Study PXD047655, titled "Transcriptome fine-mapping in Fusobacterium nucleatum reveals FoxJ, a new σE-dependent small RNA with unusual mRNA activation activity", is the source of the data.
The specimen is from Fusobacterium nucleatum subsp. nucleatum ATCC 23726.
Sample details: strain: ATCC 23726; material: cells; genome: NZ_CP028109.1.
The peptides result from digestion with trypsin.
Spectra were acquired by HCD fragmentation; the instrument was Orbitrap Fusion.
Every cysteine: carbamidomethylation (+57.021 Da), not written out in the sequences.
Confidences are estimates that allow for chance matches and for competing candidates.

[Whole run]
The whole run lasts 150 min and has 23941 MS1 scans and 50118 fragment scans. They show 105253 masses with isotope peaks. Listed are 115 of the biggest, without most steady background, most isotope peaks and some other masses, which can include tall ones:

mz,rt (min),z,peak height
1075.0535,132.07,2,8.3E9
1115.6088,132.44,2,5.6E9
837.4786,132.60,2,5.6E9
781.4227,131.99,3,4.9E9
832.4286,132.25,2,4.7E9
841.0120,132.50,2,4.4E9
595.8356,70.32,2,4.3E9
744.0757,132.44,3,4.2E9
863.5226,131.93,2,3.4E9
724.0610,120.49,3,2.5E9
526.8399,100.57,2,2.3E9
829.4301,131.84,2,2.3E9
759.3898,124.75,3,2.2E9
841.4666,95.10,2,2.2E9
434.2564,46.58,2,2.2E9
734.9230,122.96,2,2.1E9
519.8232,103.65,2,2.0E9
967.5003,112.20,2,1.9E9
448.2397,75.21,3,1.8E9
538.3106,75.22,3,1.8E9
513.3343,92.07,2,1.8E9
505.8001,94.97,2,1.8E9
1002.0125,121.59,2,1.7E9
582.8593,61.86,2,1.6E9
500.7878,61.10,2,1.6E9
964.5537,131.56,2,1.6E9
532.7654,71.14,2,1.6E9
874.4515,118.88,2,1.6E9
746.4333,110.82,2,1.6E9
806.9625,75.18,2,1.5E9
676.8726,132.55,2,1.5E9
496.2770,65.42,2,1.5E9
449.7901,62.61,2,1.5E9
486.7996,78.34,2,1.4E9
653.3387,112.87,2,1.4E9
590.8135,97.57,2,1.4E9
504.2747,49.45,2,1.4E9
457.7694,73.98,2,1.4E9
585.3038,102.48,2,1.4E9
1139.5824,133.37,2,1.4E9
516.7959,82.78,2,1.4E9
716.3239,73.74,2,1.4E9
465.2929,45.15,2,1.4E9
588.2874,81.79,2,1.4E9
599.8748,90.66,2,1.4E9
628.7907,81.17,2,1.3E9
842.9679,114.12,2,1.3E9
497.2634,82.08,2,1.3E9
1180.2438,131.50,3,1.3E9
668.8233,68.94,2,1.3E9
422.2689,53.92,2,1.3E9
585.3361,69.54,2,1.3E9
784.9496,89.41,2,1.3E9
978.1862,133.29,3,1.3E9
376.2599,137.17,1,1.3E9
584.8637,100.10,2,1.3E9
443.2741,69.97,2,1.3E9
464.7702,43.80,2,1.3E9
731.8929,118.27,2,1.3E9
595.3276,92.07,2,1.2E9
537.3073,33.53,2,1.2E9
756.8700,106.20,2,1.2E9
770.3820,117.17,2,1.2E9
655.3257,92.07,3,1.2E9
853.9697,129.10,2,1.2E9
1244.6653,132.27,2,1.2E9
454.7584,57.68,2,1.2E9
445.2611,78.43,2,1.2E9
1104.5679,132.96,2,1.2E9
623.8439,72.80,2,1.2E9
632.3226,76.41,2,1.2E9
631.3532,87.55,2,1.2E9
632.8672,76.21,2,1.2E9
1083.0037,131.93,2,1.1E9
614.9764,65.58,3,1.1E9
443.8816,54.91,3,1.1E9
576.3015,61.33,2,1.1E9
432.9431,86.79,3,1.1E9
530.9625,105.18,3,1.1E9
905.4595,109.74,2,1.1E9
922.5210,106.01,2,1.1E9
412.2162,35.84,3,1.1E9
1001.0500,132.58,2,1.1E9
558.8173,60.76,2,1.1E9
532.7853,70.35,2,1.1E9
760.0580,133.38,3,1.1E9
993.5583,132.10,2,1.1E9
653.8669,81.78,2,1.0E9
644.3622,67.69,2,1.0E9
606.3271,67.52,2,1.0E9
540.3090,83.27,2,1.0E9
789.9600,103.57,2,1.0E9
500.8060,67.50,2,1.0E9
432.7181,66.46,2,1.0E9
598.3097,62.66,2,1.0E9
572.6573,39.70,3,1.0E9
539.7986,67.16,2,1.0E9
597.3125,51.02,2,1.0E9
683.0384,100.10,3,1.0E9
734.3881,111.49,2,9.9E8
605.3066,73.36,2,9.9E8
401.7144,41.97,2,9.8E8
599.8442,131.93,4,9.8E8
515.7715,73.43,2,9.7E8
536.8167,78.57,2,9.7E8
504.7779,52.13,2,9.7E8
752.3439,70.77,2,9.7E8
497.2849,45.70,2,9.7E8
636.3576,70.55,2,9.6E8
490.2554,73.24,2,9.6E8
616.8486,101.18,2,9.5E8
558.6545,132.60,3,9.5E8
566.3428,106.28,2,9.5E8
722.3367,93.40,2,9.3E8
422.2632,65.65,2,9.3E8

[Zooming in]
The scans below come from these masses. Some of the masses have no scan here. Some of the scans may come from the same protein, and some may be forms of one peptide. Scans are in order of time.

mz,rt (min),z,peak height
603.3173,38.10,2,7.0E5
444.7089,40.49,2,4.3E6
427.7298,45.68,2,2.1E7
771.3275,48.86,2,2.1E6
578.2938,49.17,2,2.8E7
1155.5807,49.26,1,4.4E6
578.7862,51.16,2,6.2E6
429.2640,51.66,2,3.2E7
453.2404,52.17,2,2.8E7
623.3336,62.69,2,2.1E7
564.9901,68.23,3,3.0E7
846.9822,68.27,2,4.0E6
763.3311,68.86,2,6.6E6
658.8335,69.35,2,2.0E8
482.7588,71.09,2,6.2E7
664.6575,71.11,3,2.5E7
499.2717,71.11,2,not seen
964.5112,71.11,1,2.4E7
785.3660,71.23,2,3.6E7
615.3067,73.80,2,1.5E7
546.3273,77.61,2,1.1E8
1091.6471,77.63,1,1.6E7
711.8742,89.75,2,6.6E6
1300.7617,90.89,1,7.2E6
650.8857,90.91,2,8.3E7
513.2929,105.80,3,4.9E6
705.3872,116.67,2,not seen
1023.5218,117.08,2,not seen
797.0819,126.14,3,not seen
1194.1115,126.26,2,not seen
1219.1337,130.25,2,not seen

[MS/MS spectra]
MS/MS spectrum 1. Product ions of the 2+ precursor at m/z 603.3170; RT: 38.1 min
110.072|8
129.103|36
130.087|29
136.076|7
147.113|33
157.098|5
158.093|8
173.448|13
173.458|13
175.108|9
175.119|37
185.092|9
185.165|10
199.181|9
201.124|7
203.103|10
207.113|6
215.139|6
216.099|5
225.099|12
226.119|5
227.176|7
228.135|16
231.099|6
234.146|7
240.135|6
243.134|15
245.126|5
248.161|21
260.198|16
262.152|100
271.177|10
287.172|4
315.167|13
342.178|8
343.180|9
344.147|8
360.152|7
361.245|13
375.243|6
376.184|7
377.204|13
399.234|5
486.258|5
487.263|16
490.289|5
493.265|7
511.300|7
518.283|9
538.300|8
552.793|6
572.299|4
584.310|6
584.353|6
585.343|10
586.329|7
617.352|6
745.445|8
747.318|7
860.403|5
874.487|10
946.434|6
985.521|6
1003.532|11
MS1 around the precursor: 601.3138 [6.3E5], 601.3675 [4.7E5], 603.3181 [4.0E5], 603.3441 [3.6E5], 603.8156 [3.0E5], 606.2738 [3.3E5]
Identified fragments: 147.113: y1 | 260.198: y2 | 518.283: y4 | 617.352: y5 | 745.445: y6 | 874.487: y7 | 1003.532: y8 | 552.793: y9++ | 203.103: b2 | 946.434: b8 | 129.103: y1-H2O | 130.087: y1-NH3 | 985.521: y8-H2O | 493.265: y8-H2O++ | 185.092: b2-H2O | 175.108: a2 | 486.258: EEKV internal
Top candidate: TTEEKVEEIK
Estimated confidence: 99%

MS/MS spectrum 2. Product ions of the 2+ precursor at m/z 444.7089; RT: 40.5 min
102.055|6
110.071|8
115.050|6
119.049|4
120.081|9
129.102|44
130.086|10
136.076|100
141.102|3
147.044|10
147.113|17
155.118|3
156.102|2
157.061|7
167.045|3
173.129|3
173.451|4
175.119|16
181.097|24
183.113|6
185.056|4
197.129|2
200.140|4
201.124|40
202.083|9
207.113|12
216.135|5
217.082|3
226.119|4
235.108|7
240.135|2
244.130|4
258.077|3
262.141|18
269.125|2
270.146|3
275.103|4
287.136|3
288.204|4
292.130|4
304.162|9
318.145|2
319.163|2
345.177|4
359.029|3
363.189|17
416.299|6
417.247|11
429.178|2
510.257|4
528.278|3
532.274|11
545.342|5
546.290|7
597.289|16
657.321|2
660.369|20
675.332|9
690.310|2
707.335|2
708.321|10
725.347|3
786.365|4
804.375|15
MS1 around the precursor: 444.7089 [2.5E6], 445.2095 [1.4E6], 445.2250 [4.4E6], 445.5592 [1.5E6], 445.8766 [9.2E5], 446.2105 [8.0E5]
Identified fragments: 147.113: y1 | 262.141: y2 | 363.189: y3 | 510.257: y4 | 597.289: y5 | 725.347: y6 | 292.130: b2 | 129.102: y1-H2O | 130.086: y1-NH3 | 244.130: y2-H2O | 345.177: y3-H2O | 707.335: y6-H2O | 708.321: y6-NH3 | 275.103: b2-NH3 | 120.081: F immonium | 136.076: Y immonium
Top candidate: YQSFTDK
Estimated confidence: 99%
Likely interfering peptide: SNLSKEEEIER, charge 3, m/z 445.23; its peaks: 175.119: y1 | 202.083: b2 | 304.162: y2 | 417.247: y3 | 546.290: y4 | 675.332: y5 | 804.375: y6

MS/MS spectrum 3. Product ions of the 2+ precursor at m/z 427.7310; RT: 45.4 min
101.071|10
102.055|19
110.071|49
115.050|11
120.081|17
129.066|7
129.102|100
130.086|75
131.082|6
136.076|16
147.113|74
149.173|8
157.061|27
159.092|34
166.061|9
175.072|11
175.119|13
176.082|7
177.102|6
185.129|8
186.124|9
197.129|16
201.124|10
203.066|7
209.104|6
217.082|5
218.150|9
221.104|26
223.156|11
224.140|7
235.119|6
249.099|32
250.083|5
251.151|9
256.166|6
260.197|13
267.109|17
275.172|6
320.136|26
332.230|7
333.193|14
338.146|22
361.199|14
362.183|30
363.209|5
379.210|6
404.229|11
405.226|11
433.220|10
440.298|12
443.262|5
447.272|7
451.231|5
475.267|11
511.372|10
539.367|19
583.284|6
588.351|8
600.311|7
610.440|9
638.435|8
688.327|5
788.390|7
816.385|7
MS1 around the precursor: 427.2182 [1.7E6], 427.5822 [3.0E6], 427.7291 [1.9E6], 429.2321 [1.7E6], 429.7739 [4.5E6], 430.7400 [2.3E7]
Identified fragments: 147.113: y1 | 333.193: y2 | 404.229: y3 | 588.351: y5 | 363.209: y6++ | 267.109: b2 | 338.146: b3 | 451.231: b4 | 129.102: y1-H2O | 130.086: y1-NH3 | 249.099: b2-H2O | 320.136: b3-H2O | 433.220: b4-H2O | 102.055: a1 | 185.129: AI internal | 209.104: HA internal | 256.166: AIA internal | 110.071: H immonium | 159.092: W immonium
Top candidate: EHAIAWK
Estimated confidence: 50%
Alternative assignments: EHALAWK, probability 50%
Mass alone cannot separate the I and L versions.

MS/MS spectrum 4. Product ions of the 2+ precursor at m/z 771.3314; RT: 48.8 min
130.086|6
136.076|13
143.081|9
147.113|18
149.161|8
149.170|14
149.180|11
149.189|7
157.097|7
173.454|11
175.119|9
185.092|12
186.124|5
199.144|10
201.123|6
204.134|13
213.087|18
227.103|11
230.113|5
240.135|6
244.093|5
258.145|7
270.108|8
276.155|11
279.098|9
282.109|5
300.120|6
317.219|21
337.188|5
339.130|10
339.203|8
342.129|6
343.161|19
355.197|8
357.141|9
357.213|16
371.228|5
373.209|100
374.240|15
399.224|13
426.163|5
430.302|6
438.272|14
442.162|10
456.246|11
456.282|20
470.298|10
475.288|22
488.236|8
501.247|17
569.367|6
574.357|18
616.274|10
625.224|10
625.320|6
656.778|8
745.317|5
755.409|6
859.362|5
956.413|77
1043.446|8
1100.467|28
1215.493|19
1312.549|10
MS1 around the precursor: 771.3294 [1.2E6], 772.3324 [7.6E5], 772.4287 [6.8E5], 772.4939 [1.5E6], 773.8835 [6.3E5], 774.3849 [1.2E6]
Identified fragments: 147.113: y1 | 130.086: y1-NH3
Top candidate: EAEETLNDMM[+15.9949]TNK
Estimated confidence: 35%
Alternative assignments: EAEETLNDM[+15.9949]MTNK, probability 25%
These differ only in where the modification sits.

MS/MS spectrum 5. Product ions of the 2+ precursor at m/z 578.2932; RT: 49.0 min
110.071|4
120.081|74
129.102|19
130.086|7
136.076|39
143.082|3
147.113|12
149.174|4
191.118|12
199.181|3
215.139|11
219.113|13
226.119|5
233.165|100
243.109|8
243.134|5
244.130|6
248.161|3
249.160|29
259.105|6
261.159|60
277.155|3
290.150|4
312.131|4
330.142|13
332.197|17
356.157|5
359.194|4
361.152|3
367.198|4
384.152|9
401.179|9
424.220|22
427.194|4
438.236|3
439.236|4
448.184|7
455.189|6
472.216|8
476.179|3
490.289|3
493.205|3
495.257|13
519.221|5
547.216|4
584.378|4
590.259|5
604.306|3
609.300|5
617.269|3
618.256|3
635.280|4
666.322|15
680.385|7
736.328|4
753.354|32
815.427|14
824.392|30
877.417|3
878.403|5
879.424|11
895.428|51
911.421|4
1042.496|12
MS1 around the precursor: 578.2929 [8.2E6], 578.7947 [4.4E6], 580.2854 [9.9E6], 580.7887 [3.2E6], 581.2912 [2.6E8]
Identified fragments: 147.113: y1 | 424.220: y3 | 495.257: y4 | 609.300: y5 | 666.322: y6 | 753.354: y7 | 824.392: y8 | 1042.496: y10 | 261.159: b2 | 332.197: b3 | 895.428: b9 | 129.102: y1-H2O | 130.086: y1-NH3 | 244.130: y2-NH3 | 736.328: y7-NH3 | 877.417: b9-H2O | 878.403: b9-NH3 | 233.165: a2 | 143.082: AA internal | 191.118: FA-CO internal | 219.113: FA internal | 243.109: GNA internal | 259.105: SGN internal | 290.150: FAA internal | 330.142: ASGN internal | 120.081: F immonium | 136.076: Y immonium
Top candidate: IFAASGNAYNK
Estimated confidence: 99%

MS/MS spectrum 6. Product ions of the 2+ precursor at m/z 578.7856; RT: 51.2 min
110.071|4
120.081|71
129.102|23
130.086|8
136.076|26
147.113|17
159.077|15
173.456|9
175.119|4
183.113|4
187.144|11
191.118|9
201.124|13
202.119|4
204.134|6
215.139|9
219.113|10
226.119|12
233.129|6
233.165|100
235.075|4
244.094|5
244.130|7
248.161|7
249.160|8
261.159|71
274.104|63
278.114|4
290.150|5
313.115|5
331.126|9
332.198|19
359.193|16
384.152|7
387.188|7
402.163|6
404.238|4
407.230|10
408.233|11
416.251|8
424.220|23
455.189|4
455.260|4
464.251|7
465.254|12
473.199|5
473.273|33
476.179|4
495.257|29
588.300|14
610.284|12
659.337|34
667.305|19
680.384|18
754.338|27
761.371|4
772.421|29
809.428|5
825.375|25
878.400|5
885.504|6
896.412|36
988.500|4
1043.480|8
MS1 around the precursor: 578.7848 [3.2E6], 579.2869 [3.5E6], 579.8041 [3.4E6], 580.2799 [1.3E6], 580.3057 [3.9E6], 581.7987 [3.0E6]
Against scan 5, the neutral mass is about 0.98 Da heavier. Shared peaks include that scan's b2, b3, y1, y3 and y4. Moved by the same mass: that scan's b9 to 896.412, y5 to 610.284, y6 to 667.305, y7 to 754.338, y8 to 825.375.
Identified fragments: 147.113: y1 | 424.220: y3 | 495.257: y4 | 610.284: y5 | 667.305: y6 | 754.338: y7 | 825.375: y8 | 1043.480: y10 | 261.159: b2 | 332.198: b3 | 896.412: b9 | 129.102: y1-H2O | 130.086: y1-NH3 | 244.130: y2-NH3 | 878.400: b9-H2O | 233.165: a2 | 159.077: AS internal | 191.118: FA-CO internal | 219.113: FA internal | 244.094: GN[+0.9840]A internal | 278.114: YN internal | 290.150: FAA internal | 331.126: ASGN[+0.9840] internal | 120.081: F immonium | 136.076: Y immonium
Top candidate: IFAASGN[+0.9840]AYNK
Estimated confidence: 95%

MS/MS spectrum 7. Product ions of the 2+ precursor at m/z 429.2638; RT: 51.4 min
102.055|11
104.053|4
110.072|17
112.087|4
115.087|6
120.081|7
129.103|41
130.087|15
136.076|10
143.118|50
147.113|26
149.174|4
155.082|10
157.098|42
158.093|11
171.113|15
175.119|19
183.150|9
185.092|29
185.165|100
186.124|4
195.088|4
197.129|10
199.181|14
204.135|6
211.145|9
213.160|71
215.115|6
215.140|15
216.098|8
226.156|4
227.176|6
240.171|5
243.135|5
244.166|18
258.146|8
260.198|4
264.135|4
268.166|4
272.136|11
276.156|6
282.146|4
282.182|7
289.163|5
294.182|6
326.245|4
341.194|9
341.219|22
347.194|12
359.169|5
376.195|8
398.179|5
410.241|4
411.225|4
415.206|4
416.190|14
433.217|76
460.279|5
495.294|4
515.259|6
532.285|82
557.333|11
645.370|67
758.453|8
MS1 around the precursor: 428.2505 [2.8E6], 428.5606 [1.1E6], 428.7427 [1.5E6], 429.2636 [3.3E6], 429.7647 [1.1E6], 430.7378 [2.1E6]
Identified fragments: 175.119: y1 | 289.163: y3 | 376.195: y4 | 433.217: y5 | 532.285: y6 | 645.370: y7 | 758.453: y8 | 213.160: b2 | 326.245: b3 | 158.093: y1-NH3 | 215.115: y2-NH3 | 272.136: y3-NH3 | 359.169: y4-NH3 | 415.206: y5-H2O | 416.190: y5-NH3 | 515.259: y6-NH3 | 185.165: a2 | 129.103: VG-CO internal | 157.098: VG internal | 199.181: LI-CO internal | 227.176: LI internal | 112.087: R-NH3 immonium
Top candidate: VLIVGSGGR
Estimated confidence: 99%

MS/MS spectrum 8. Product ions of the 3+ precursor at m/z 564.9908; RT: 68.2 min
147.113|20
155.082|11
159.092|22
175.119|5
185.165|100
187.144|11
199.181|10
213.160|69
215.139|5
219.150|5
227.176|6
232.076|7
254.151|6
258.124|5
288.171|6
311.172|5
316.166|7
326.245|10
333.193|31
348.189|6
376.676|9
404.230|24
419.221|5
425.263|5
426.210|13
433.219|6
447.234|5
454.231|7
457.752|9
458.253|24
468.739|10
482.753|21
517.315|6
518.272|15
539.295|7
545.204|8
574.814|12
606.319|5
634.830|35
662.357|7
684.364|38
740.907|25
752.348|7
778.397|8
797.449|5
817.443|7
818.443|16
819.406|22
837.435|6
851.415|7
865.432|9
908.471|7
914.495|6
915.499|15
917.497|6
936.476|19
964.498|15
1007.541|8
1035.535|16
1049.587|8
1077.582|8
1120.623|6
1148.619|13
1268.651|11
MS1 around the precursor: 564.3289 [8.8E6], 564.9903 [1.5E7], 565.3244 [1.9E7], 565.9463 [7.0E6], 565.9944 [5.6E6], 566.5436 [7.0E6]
Identified fragments: 147.113: y1 | 333.193: y2 | 404.230: y3 | 517.315: y4 | 606.319: y11++ | 1268.651: y12 | 634.830: y12++ | 684.364: y13++ | 740.907: y14++ | 797.449: y15++ | 213.160: b2 | 326.245: b3 | 316.166: y2-NH3 | 837.435: y7-NH3 | 419.221: y7-NH3++ | 185.165: a2 | 199.181: LI-CO internal | 227.176: LI internal | 258.124: AW internal | 159.092: W immonium
Top candidate: VLIVGSGGREHAIAWK
Estimated confidence: 50%
Alternative assignments: VLIVGSGGREHALAWK, probability 50%
Mass alone cannot separate the I and L versions.

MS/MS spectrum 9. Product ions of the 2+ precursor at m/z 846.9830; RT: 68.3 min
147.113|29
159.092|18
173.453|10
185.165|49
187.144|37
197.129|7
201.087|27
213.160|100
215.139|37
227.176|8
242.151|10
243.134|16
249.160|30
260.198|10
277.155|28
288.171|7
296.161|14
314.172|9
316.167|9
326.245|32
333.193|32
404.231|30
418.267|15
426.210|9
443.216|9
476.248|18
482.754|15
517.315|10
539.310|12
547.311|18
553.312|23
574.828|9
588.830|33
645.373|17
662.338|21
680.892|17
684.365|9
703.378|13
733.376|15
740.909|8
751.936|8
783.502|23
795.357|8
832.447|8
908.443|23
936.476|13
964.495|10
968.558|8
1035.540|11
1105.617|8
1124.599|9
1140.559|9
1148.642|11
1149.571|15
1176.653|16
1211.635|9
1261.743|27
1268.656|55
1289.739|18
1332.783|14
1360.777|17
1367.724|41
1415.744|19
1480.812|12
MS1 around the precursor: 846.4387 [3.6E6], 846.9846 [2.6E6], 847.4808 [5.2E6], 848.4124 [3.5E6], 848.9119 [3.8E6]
Identified fragments: 147.113: y1 | 333.193: y2 | 404.231: y3 | 517.315: y4 | 1124.599: y10 | 1211.635: y11 | 1268.656: y12 | 1367.724: y13 | 684.365: y13++ | 1480.812: y14 | 740.909: y14++ | 213.160: b2 | 326.245: b3 | 968.558: b10 | 1105.617: b11 | 553.312: b11++ | 1176.653: b12 | 588.830: b12++ | 1289.739: b13 | 645.373: b13++ | 1360.777: b14 | 680.892: b14++ | 316.167: y2-NH3 | 185.165: a2 | 1261.743: a13 | 1332.783: a14 | 227.176: LI internal | 159.092: W immonium
Top candidate: VLIVGSGGREHAIAWK
Estimated confidence: 50%
Alternative assignments: VLIVGSGGREHALAWK, probability 50%
Mass alone cannot separate the I and L versions.

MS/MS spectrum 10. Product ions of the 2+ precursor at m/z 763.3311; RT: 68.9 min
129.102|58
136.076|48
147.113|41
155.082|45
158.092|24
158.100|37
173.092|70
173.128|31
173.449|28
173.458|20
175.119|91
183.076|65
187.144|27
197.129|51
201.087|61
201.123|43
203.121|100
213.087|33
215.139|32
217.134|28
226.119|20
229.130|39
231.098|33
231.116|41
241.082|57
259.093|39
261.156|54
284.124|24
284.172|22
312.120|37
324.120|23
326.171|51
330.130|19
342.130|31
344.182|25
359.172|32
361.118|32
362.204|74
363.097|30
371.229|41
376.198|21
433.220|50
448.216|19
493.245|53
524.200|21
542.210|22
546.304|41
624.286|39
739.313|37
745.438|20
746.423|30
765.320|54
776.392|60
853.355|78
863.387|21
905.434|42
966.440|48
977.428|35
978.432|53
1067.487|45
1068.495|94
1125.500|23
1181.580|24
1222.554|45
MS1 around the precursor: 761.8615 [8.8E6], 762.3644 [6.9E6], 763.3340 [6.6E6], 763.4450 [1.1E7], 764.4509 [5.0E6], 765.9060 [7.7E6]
Identified fragments: 147.113: y1 | 261.156: y2 | 362.204: y3 | 493.245: y4 | 624.286: y5 | 739.313: y6 | 853.355: y7 | 966.440: y8 | 1067.487: y9 | 201.087: b2 | 330.130: b3 | 129.102: y1-H2O | 183.076: b2-H2O | 312.120: b3-H2O | 542.210: b5-H2O | 173.092: a2 | 326.171: ETL-H2O internal | 344.182: ETL internal | 361.118: NDM internal
Top candidate: EAEETLNDMMTNK
Estimated confidence: 99%

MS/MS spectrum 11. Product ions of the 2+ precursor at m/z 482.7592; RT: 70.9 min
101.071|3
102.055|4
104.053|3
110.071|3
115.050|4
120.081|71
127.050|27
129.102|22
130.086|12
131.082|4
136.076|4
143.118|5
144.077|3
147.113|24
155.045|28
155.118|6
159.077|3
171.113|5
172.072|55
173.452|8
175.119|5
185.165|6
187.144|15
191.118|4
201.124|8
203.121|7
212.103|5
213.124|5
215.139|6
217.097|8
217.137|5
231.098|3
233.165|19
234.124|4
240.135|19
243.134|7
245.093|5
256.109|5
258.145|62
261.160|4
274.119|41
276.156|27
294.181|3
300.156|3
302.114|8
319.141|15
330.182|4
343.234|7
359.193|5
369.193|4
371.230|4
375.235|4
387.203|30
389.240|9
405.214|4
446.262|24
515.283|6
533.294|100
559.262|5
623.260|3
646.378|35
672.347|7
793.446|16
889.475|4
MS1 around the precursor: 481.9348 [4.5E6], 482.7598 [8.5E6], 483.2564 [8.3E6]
Identified fragments: 147.113: y1 | 276.156: y2 | 389.240: y3 | 446.262: y4 | 533.294: y5 | 646.378: y6 | 793.446: y7 | 172.072: b2 | 319.141: b3 | 129.102: y1-H2O | 130.086: y1-NH3 | 258.145: y2-H2O | 371.230: y3-H2O | 515.283: y5-H2O | 889.475: y8-H2O | 155.045: b2-NH3 | 302.114: b3-NH3 | 144.077: a2 | 143.118: GL-CO internal | 171.113: GL internal | 201.124: IS internal | 215.139: LE-CO internal | 233.165: FI-CO internal | 243.134: LE internal | 261.160: FI internal | 300.156: GLE internal | 405.214: FISG internal | 102.055: E immonium | 120.081: F immonium
Top candidate: GNFISGLEK
Estimated confidence: 99%

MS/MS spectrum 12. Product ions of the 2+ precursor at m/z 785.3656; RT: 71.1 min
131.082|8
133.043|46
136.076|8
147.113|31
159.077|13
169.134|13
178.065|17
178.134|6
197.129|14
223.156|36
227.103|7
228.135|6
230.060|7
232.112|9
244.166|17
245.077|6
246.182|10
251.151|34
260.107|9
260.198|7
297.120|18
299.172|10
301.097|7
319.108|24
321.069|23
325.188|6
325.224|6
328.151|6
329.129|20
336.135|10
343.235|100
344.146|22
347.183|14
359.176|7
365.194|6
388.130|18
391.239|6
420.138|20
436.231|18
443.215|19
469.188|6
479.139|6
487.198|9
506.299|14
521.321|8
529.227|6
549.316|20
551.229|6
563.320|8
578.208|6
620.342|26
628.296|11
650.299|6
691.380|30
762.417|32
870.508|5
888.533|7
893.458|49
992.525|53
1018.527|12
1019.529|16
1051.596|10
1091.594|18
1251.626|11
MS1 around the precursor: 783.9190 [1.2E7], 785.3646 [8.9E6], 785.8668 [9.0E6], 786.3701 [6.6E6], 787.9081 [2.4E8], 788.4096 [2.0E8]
Identified fragments: 147.113: y1 | 246.182: y2 | 343.235: y3 | 506.299: y4 | 563.320: y5 | 620.342: y6 | 691.380: y7 | 762.417: y8 | 893.458: y9 | 992.525: y10 | 1091.594: y11 | 1251.626: y12 | 159.077: b2 | 319.108: b3 | 479.139: b4 | 578.208: b5 | 325.224: y3-H2O | 301.097: b3-H2O | 131.082: a2 | 169.134: PV-CO internal | 197.129: PV internal | 232.112: CV-CO internal | 260.107: CV internal | 321.069: CC internal | 359.176: CVV internal | 420.138: CCV internal | 133.043: C(cam) immonium | 136.076: Y immonium
Top candidate: SACCVVMAAGGYPVK
Estimated confidence: 99%
Likely interfering peptide: HLNALPETSNVMLK, charge 2, m/z 783.92; its peaks: 251.151: b2 | 260.198: y2 | 365.194: b3 | 391.239: y3 | 436.231: b4 | 549.316: b5 | 1018.527: y9

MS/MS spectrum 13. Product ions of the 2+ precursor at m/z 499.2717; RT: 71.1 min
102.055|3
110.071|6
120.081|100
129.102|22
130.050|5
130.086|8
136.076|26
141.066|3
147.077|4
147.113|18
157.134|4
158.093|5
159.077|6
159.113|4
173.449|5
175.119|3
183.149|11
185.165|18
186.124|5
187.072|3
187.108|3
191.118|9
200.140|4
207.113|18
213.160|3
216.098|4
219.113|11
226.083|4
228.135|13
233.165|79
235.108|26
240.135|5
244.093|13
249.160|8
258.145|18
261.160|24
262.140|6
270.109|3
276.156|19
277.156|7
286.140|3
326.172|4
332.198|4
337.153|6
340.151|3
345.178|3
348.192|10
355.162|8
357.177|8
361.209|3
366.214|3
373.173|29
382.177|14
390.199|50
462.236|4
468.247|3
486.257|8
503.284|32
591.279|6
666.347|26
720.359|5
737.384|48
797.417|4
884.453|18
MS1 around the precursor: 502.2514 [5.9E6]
Identified fragments: 147.113: y1 | 276.156: y2 | 390.199: y3 | 503.284: y4 | 666.347: y5 | 737.384: y6 | 884.453: y7 | 261.160: b2 | 332.198: b3 | 129.102: y1-H2O | 130.086: y1-NH3 | 258.145: y2-H2O | 373.173: y3-NH3 | 486.257: y4-NH3 | 720.359: y6-NH3 | 233.165: a2 | 191.118: FA-CO internal | 200.140: LN-CO internal | 207.113: AY-CO internal | 216.098: NE-CO internal | 219.113: FA internal | 226.083: NE-H2O internal | 228.135: LN internal | 235.108: AY internal | 244.093: NE internal | 249.160: YL-CO internal | 277.156: YL internal | 348.192: AYL internal | 357.177: LNE internal | 382.177: FAY internal | 462.236: AYLN internal | 102.055: E immonium | 120.081: F immonium | 136.076: Y immonium
Top candidate: IFAYLNEK
Estimated confidence: 99%

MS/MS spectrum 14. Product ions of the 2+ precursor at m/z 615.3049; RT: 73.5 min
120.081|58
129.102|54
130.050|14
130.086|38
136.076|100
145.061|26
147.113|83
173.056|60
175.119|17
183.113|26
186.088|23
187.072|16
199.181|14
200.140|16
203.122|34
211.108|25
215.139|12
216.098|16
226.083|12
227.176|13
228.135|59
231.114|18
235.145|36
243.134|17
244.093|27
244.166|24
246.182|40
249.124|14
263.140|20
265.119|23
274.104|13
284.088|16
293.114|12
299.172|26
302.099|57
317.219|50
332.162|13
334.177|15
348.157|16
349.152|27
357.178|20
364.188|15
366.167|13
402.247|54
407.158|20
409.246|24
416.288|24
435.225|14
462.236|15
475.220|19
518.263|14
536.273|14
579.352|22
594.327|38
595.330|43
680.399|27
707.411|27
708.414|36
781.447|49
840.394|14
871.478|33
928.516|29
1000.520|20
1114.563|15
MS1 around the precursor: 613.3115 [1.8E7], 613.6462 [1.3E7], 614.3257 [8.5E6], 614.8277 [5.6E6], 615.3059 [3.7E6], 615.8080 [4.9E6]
Identified fragments: 147.113: y1 | 246.182: y2 | 317.219: y3 | 416.288: y4 | 579.352: y5 | 680.399: y6 | 781.447: y7 | 928.516: y8 | 173.056: b2 | 302.099: b3 | 129.102: y1-H2O | 130.086: y1-NH3 | 284.088: b3-H2O | 145.061: a2 | 274.104: a3 | 334.177: YVA internal | 348.157: TTY-H2O internal | 364.188: TYV internal | 366.167: TTY internal | 435.225: TYVA internal | 120.081: F immonium | 136.076: Y immonium
Top candidate: DGEFTTYVAVK
Estimated confidence: 99%
Likely interfering peptide: INEYLGQYVK, charge 2, m/z 613.83; its peaks: 228.135: b2 | 357.178: b3 | 409.246: y3 | 594.327: y5 | 707.411: y6

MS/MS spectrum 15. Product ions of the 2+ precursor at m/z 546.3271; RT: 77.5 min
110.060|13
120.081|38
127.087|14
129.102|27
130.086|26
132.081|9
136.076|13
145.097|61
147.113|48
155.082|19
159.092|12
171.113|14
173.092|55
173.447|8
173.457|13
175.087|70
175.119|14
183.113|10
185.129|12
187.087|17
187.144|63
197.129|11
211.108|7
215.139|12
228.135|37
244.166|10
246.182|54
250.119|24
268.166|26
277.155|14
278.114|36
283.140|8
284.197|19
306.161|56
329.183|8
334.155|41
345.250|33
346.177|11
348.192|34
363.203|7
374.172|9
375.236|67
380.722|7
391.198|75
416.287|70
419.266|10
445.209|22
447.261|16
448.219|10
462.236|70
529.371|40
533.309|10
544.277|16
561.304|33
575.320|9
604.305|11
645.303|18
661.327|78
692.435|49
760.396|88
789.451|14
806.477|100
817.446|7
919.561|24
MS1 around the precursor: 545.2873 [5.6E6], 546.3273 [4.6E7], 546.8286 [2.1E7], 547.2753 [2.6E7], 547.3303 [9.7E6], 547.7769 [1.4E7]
Identified fragments: 147.113: y1 | 246.182: y2 | 345.250: y3 | 416.287: y4 | 529.371: y5 | 692.435: y6 | 806.477: y7 | 919.561: y8 | 173.092: b2 | 129.102: y1-H2O | 130.086: y1-NH3 | 789.451: y7-NH3 | 155.082: b2-H2O | 268.166: b3-H2O | 145.097: a2 | 284.197: IAV internal | 329.183: TIN internal | 348.192: YIA internal | 391.198: INY internal | 447.261: YIAV internal | 462.236: NYIA internal | 136.076: Y immonium
Top candidate: ATINYIAVVK
Estimated confidence: 99%

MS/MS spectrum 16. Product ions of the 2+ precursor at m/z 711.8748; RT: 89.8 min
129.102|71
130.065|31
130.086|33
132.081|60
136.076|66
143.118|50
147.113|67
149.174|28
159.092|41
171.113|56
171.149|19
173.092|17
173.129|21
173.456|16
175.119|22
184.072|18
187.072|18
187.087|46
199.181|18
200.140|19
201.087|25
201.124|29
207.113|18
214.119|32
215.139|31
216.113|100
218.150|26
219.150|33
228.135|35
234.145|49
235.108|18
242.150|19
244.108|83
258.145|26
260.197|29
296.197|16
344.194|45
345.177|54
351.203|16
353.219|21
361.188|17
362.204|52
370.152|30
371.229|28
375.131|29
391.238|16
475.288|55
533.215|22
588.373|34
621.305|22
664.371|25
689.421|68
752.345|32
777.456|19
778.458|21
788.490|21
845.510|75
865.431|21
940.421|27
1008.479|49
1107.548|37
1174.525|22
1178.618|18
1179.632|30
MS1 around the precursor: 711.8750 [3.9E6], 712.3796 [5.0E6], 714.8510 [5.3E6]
Identified fragments: 147.113: y1 | 234.145: y2 | 362.204: y3 | 475.288: y4 | 588.373: y5 | 689.421: y6 | 788.490: y7 | 845.510: y8 | 1179.632: y11 | 244.108: b2 | 129.102: y1-H2O | 130.086: y1-NH3 | 344.194: y3-H2O | 345.177: y3-NH3 | 216.113: a2 | 258.145: GVT internal | 371.229: GVTL internal | 136.076: Y immonium | 159.092: W immonium
Top candidate: GWGNYGVTLIQSK
Estimated confidence: 99%

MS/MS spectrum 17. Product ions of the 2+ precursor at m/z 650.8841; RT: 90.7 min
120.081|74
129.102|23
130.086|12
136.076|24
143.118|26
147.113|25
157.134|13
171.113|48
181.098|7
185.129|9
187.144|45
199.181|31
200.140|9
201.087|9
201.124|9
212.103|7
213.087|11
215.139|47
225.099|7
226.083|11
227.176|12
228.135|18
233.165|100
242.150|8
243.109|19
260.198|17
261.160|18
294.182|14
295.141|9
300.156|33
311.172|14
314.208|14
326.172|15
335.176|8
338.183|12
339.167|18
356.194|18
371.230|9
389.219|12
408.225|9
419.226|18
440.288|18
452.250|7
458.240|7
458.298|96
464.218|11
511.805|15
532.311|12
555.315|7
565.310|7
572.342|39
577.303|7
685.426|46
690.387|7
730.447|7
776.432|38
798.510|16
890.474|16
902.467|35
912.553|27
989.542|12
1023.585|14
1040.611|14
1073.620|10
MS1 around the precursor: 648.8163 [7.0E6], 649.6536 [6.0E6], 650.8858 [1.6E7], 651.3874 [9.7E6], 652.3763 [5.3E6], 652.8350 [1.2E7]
Identified fragments: 147.113: y1 | 260.198: y2 | 458.298: y4 | 572.342: y5 | 685.426: y6 | 798.510: y7 | 912.553: y8 | 1040.611: y9 | 261.160: b2 | 389.219: b3 | 129.102: y1-H2O | 130.086: y1-NH3 | 440.288: y4-H2O | 555.315: y5-NH3 | 1023.585: y9-NH3 | 511.805: y9-H2O++ | 233.165: a2 | 199.181: IL-CO internal | 200.140: NI-CO internal | 212.103: NP internal | 227.176: IL internal | 228.135: NI internal | 242.150: IQ internal | 243.109: QN internal | 356.194: IQN internal | 120.081: F immonium
Top candidate: FIQNILNPTLK
Estimated confidence: 99%
Likely interfering peptide: TLVVNPFIGGSAK, charge 2, m/z 651.88; its peaks: 215.139: b2 | 314.208: b3 | 419.226: y5 | 532.311: y6 | 776.432: y8 | 890.474: y9 | 989.542: y10

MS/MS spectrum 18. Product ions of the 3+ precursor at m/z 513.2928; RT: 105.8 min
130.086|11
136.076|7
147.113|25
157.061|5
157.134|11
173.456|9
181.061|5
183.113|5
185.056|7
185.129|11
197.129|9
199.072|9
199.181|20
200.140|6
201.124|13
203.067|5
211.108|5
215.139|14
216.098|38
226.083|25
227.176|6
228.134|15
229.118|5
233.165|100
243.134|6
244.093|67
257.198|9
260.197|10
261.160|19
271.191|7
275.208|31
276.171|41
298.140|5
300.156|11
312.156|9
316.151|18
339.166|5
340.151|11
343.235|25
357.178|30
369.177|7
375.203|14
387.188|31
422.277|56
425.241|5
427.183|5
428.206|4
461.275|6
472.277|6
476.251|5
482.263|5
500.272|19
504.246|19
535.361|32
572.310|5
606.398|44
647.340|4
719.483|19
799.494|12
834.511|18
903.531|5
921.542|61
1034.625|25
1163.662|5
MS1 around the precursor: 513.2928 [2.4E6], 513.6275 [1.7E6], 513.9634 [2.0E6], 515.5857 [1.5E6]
Identified fragments: 147.113: y1 | 275.208: y2 | 422.277: y3 | 535.361: y4 | 606.398: y5 | 719.483: y6 | 834.511: y7 | 921.542: y8 | 461.275: y8++ | 1034.625: y9 | 1163.662: y10 | 261.160: b2 | 375.203: b3 | 504.246: b4 | 130.086: y1-NH3 | 257.198: y2-H2O | 903.531: y8-H2O | 233.165: a2 | 476.251: a4 | 157.134: LA-CO internal | 183.113: IS-H2O internal | 185.056: SD-H2O internal | 185.129: LA internal | 200.140: LN-CO internal | 201.124: IS internal | 203.067: SD internal | 215.139: EI-CO internal | 216.098: NE-CO internal | 226.083: NE-H2O internal | 228.134: LN internal | 229.118: DL internal | 243.134: EI internal | 244.093: NE internal | 276.171: FK internal | 298.140: ISD-H2O internal | 300.156: DLA internal | 316.151: ISD internal | 339.166: LNE-H2O internal | 357.178: LNE internal | 387.188: SDLA internal
Top candidate: FLNEISDLAIFKK
Estimated confidence: 99%

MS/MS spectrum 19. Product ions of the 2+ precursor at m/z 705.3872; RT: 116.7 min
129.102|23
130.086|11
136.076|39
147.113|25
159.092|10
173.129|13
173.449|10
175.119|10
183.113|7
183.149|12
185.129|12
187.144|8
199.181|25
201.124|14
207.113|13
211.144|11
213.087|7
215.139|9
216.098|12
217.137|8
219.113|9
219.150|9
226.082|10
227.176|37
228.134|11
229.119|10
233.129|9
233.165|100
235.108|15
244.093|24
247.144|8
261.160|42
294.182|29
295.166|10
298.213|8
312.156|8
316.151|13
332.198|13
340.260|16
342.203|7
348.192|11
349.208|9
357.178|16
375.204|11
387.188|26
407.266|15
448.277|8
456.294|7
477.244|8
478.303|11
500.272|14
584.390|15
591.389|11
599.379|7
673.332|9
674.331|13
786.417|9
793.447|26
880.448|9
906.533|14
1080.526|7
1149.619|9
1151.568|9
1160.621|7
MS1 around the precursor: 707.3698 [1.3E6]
Compared with scan 18, this peptide measures about 128.10 Da lighter. Recurring here: scan 18's b2, b3 and y1. Shifted by that mass: that scan's y3 to 294.182 (y2 here), y4 to 407.266 (y3 here), y5 to 478.303 (y4 here), y6 to 591.389 (y5 here), y8 to 793.447 (y7 here).
Identified fragments: 147.113: y1 | 294.182: y2 | 407.266: y3 | 478.303: y4 | 591.389: y5 | 793.447: y7 | 906.533: y8 | 1149.619: y10 | 261.160: b2 | 375.204: b3 | 129.102: y1-H2O | 130.086: y1-NH3 | 233.165: a2 | 298.213: LAI internal | 316.151: ISD internal | 332.198: AIF internal | 357.178: LNE internal | 387.188: SDLA internal
Top candidate: FLNEISDLAIFK
Estimated confidence: 99%

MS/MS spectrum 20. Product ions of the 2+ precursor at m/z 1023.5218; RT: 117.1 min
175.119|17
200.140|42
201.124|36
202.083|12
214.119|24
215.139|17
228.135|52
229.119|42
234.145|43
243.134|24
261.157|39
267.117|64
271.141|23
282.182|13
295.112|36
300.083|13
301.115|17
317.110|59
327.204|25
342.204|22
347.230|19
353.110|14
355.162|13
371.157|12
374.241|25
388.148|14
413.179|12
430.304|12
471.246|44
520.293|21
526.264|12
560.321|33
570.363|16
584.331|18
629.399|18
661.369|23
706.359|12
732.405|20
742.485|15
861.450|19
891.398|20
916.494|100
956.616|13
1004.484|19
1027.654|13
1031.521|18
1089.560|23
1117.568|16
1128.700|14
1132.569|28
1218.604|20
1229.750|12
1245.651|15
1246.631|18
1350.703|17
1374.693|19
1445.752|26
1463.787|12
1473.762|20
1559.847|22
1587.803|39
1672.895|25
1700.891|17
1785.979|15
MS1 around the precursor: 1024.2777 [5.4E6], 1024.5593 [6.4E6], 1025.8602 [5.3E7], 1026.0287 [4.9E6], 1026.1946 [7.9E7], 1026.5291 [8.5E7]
Identified fragments: no assignments
Top candidate: unidentified
A peptide near this m/z would explain some peaks: VNGESINLEEVEATWLNK, charge 2, m/z 1023.01; its peaks: 214.119: b2 | 261.157: y2 | 271.141: b3 | 374.241: y3 | 560.321: y4 | 661.369: y5 | 732.405: y6 | 861.450: y7 | 1089.560: y9 | 1218.604: y10

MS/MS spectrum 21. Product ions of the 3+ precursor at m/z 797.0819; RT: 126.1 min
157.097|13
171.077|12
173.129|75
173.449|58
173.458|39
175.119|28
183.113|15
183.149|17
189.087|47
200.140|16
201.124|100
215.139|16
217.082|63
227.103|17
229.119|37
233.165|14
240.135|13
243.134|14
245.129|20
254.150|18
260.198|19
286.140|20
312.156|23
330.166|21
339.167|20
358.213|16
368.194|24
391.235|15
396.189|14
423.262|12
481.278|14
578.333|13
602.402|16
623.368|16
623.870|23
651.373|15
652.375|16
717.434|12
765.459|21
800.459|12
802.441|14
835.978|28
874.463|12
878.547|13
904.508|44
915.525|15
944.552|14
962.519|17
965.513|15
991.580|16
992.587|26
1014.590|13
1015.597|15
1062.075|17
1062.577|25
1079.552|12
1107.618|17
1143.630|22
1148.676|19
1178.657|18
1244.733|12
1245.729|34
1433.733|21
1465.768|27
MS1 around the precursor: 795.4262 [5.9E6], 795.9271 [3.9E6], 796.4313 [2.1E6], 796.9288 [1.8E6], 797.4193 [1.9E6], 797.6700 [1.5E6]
Identified fragments: 175.119: y1 | 874.463: y7 | 229.119: b2 | 245.129: y2-NH3 | 358.213: y3-NH3 | 339.167: b3-H2O | 396.189: b4-H2O | 201.124: a2
Top candidate: EVQGVPFIIANSEEEIQEISR at M+2
Estimated confidence: 40%

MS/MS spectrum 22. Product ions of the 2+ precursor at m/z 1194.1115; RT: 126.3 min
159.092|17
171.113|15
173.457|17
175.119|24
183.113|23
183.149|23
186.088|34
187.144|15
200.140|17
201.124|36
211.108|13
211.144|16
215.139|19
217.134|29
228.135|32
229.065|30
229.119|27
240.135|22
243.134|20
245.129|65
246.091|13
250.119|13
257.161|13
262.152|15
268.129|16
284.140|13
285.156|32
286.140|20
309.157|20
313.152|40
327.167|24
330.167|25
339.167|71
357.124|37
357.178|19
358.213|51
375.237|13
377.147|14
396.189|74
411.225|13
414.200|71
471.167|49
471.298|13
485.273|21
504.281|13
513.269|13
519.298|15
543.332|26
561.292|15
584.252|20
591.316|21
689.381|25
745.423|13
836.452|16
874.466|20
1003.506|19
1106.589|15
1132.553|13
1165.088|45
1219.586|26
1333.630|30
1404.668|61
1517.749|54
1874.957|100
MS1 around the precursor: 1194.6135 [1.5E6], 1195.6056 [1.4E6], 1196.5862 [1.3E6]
Identified fragments: 175.119: y1 | 262.152: y2 | 375.237: y3 | 504.281: y4 | 745.423: y6 | 874.466: y7 | 1003.506: y8 | 1132.553: y9 | 1219.586: y10 | 1333.630: y11 | 1404.668: y12 | 1517.749: y13 | 1874.957: y16 | 229.119: b2 | 357.178: b3 | 414.200: b4 | 513.269: b5 | 358.213: y3-NH3 | 211.108: b2-H2O | 339.167: b3-H2O | 396.189: b4-H2O | 201.124: a2 | 485.273: a5 | 186.088: QG internal | 200.140: VQ-CO internal | 215.139: EI-CO internal | 217.134: PF-CO internal | 228.135: VQ internal | 243.134: EI internal | 245.129: PF internal | 285.156: VQG internal | 330.167: EIS internal | 471.298: PFII internal
Top candidate: EVQGVPFIIANSEEEIQEISR
Estimated confidence: 99%

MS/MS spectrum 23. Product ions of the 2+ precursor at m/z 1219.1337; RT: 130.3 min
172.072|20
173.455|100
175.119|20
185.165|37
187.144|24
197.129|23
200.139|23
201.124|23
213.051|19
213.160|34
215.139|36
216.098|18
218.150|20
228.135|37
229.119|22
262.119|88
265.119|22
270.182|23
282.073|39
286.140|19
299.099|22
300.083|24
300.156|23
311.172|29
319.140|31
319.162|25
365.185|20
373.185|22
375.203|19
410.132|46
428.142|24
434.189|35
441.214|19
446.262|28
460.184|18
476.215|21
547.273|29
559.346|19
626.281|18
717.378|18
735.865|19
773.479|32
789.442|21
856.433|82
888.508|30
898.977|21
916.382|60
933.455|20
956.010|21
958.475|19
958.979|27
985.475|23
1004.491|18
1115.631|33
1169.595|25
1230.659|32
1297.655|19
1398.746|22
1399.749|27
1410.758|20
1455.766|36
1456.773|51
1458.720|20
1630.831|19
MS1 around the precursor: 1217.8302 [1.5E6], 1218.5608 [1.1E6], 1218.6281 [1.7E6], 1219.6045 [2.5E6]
Identified fragments: no assignments
Top candidate: unassigned

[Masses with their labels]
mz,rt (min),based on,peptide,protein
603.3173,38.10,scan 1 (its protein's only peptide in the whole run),TTEEKVEEIK,Hemerythrin HHE cation binding domain protein (D5RFD9) (rests on one peptide)
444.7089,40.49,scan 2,YQSFTDK,a variant or close relative of purD
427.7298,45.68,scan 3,EHAIAWK (I or L uncertain),purD
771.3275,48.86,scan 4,EAEETLNDMM[+15.9949]TNK (only a guess),"purD, if the peptide is right"
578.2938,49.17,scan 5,IFAASGNAYNK,purD
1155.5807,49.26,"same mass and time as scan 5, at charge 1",IFAASGNAYNK,purD
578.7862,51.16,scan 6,IFAASGN[+0.9840]AYNK,purD
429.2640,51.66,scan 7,VLIVGSGGR,purD
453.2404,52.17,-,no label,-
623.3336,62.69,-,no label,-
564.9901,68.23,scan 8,VLIVGSGGREHAIAWK (I or L uncertain),purD
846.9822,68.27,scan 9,VLIVGSGGREHAIAWK (I or L uncertain),purD
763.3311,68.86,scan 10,EAEETLNDMMTNK,purD
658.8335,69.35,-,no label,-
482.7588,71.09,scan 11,GNFISGLEK,purD
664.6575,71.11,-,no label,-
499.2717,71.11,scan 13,IFAYLNEK,"POTRA domain protein, FtsQ-type (D5RBA8)"
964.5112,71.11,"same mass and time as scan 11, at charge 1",GNFISGLEK,purD
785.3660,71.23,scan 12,SACCVVMAAGGYPVK,purD
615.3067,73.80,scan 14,DGEFTTYVAVK,HicB family protein (D5RBM6)
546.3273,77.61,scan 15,ATINYIAVVK,HicB family protein (D5RBM6)
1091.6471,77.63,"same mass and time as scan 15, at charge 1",ATINYIAVVK,HicB family protein (D5RBM6)
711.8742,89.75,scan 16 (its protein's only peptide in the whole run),GWGNYGVTLIQSK,oppA1 (rests on one peptide)
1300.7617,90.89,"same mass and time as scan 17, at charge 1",FIQNILNPTLK,purD
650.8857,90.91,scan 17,FIQNILNPTLK,purD
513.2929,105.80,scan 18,FLNEISDLAIFKK,"POTRA domain protein, FtsQ-type (D5RBA8)"
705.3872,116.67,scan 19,FLNEISDLAIFK,"POTRA domain protein, FtsQ-type (D5RBA8)"
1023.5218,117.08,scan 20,no label,-
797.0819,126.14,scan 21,EVQGVPFIIANSEEEIQEISR at M+2 (only a guess),"POTRA domain protein, FtsQ-type (D5RBA8), if the peptide is right"
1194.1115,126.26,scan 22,EVQGVPFIIANSEEEIQEISR,"POTRA domain protein, FtsQ-type (D5RBA8)"
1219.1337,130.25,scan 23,no label,-

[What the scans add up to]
- Scans 2, 3, 5, 6, 7, 8, 9, 10, 11, 12 and 17: 9 peptides of Phosphoribosylamine--glycine ligase (purD, Q8REV7) or of its close relatives. Scan 4 may belong here too.
- Scans 13, 18, 19 and 22: 4 peptides of POTRA domain protein, FtsQ-type (HMPREF0397_0493, D5RBA8). These scans cover residues 121-162 of its 240 residues. Scan 21 may belong here too.
- Scans 14 and 15: 2 peptides of HicB family protein (HMPREF0397_0611, D5RBM6). These scans cover residues 2-11 and 75-85 of its 290 residues.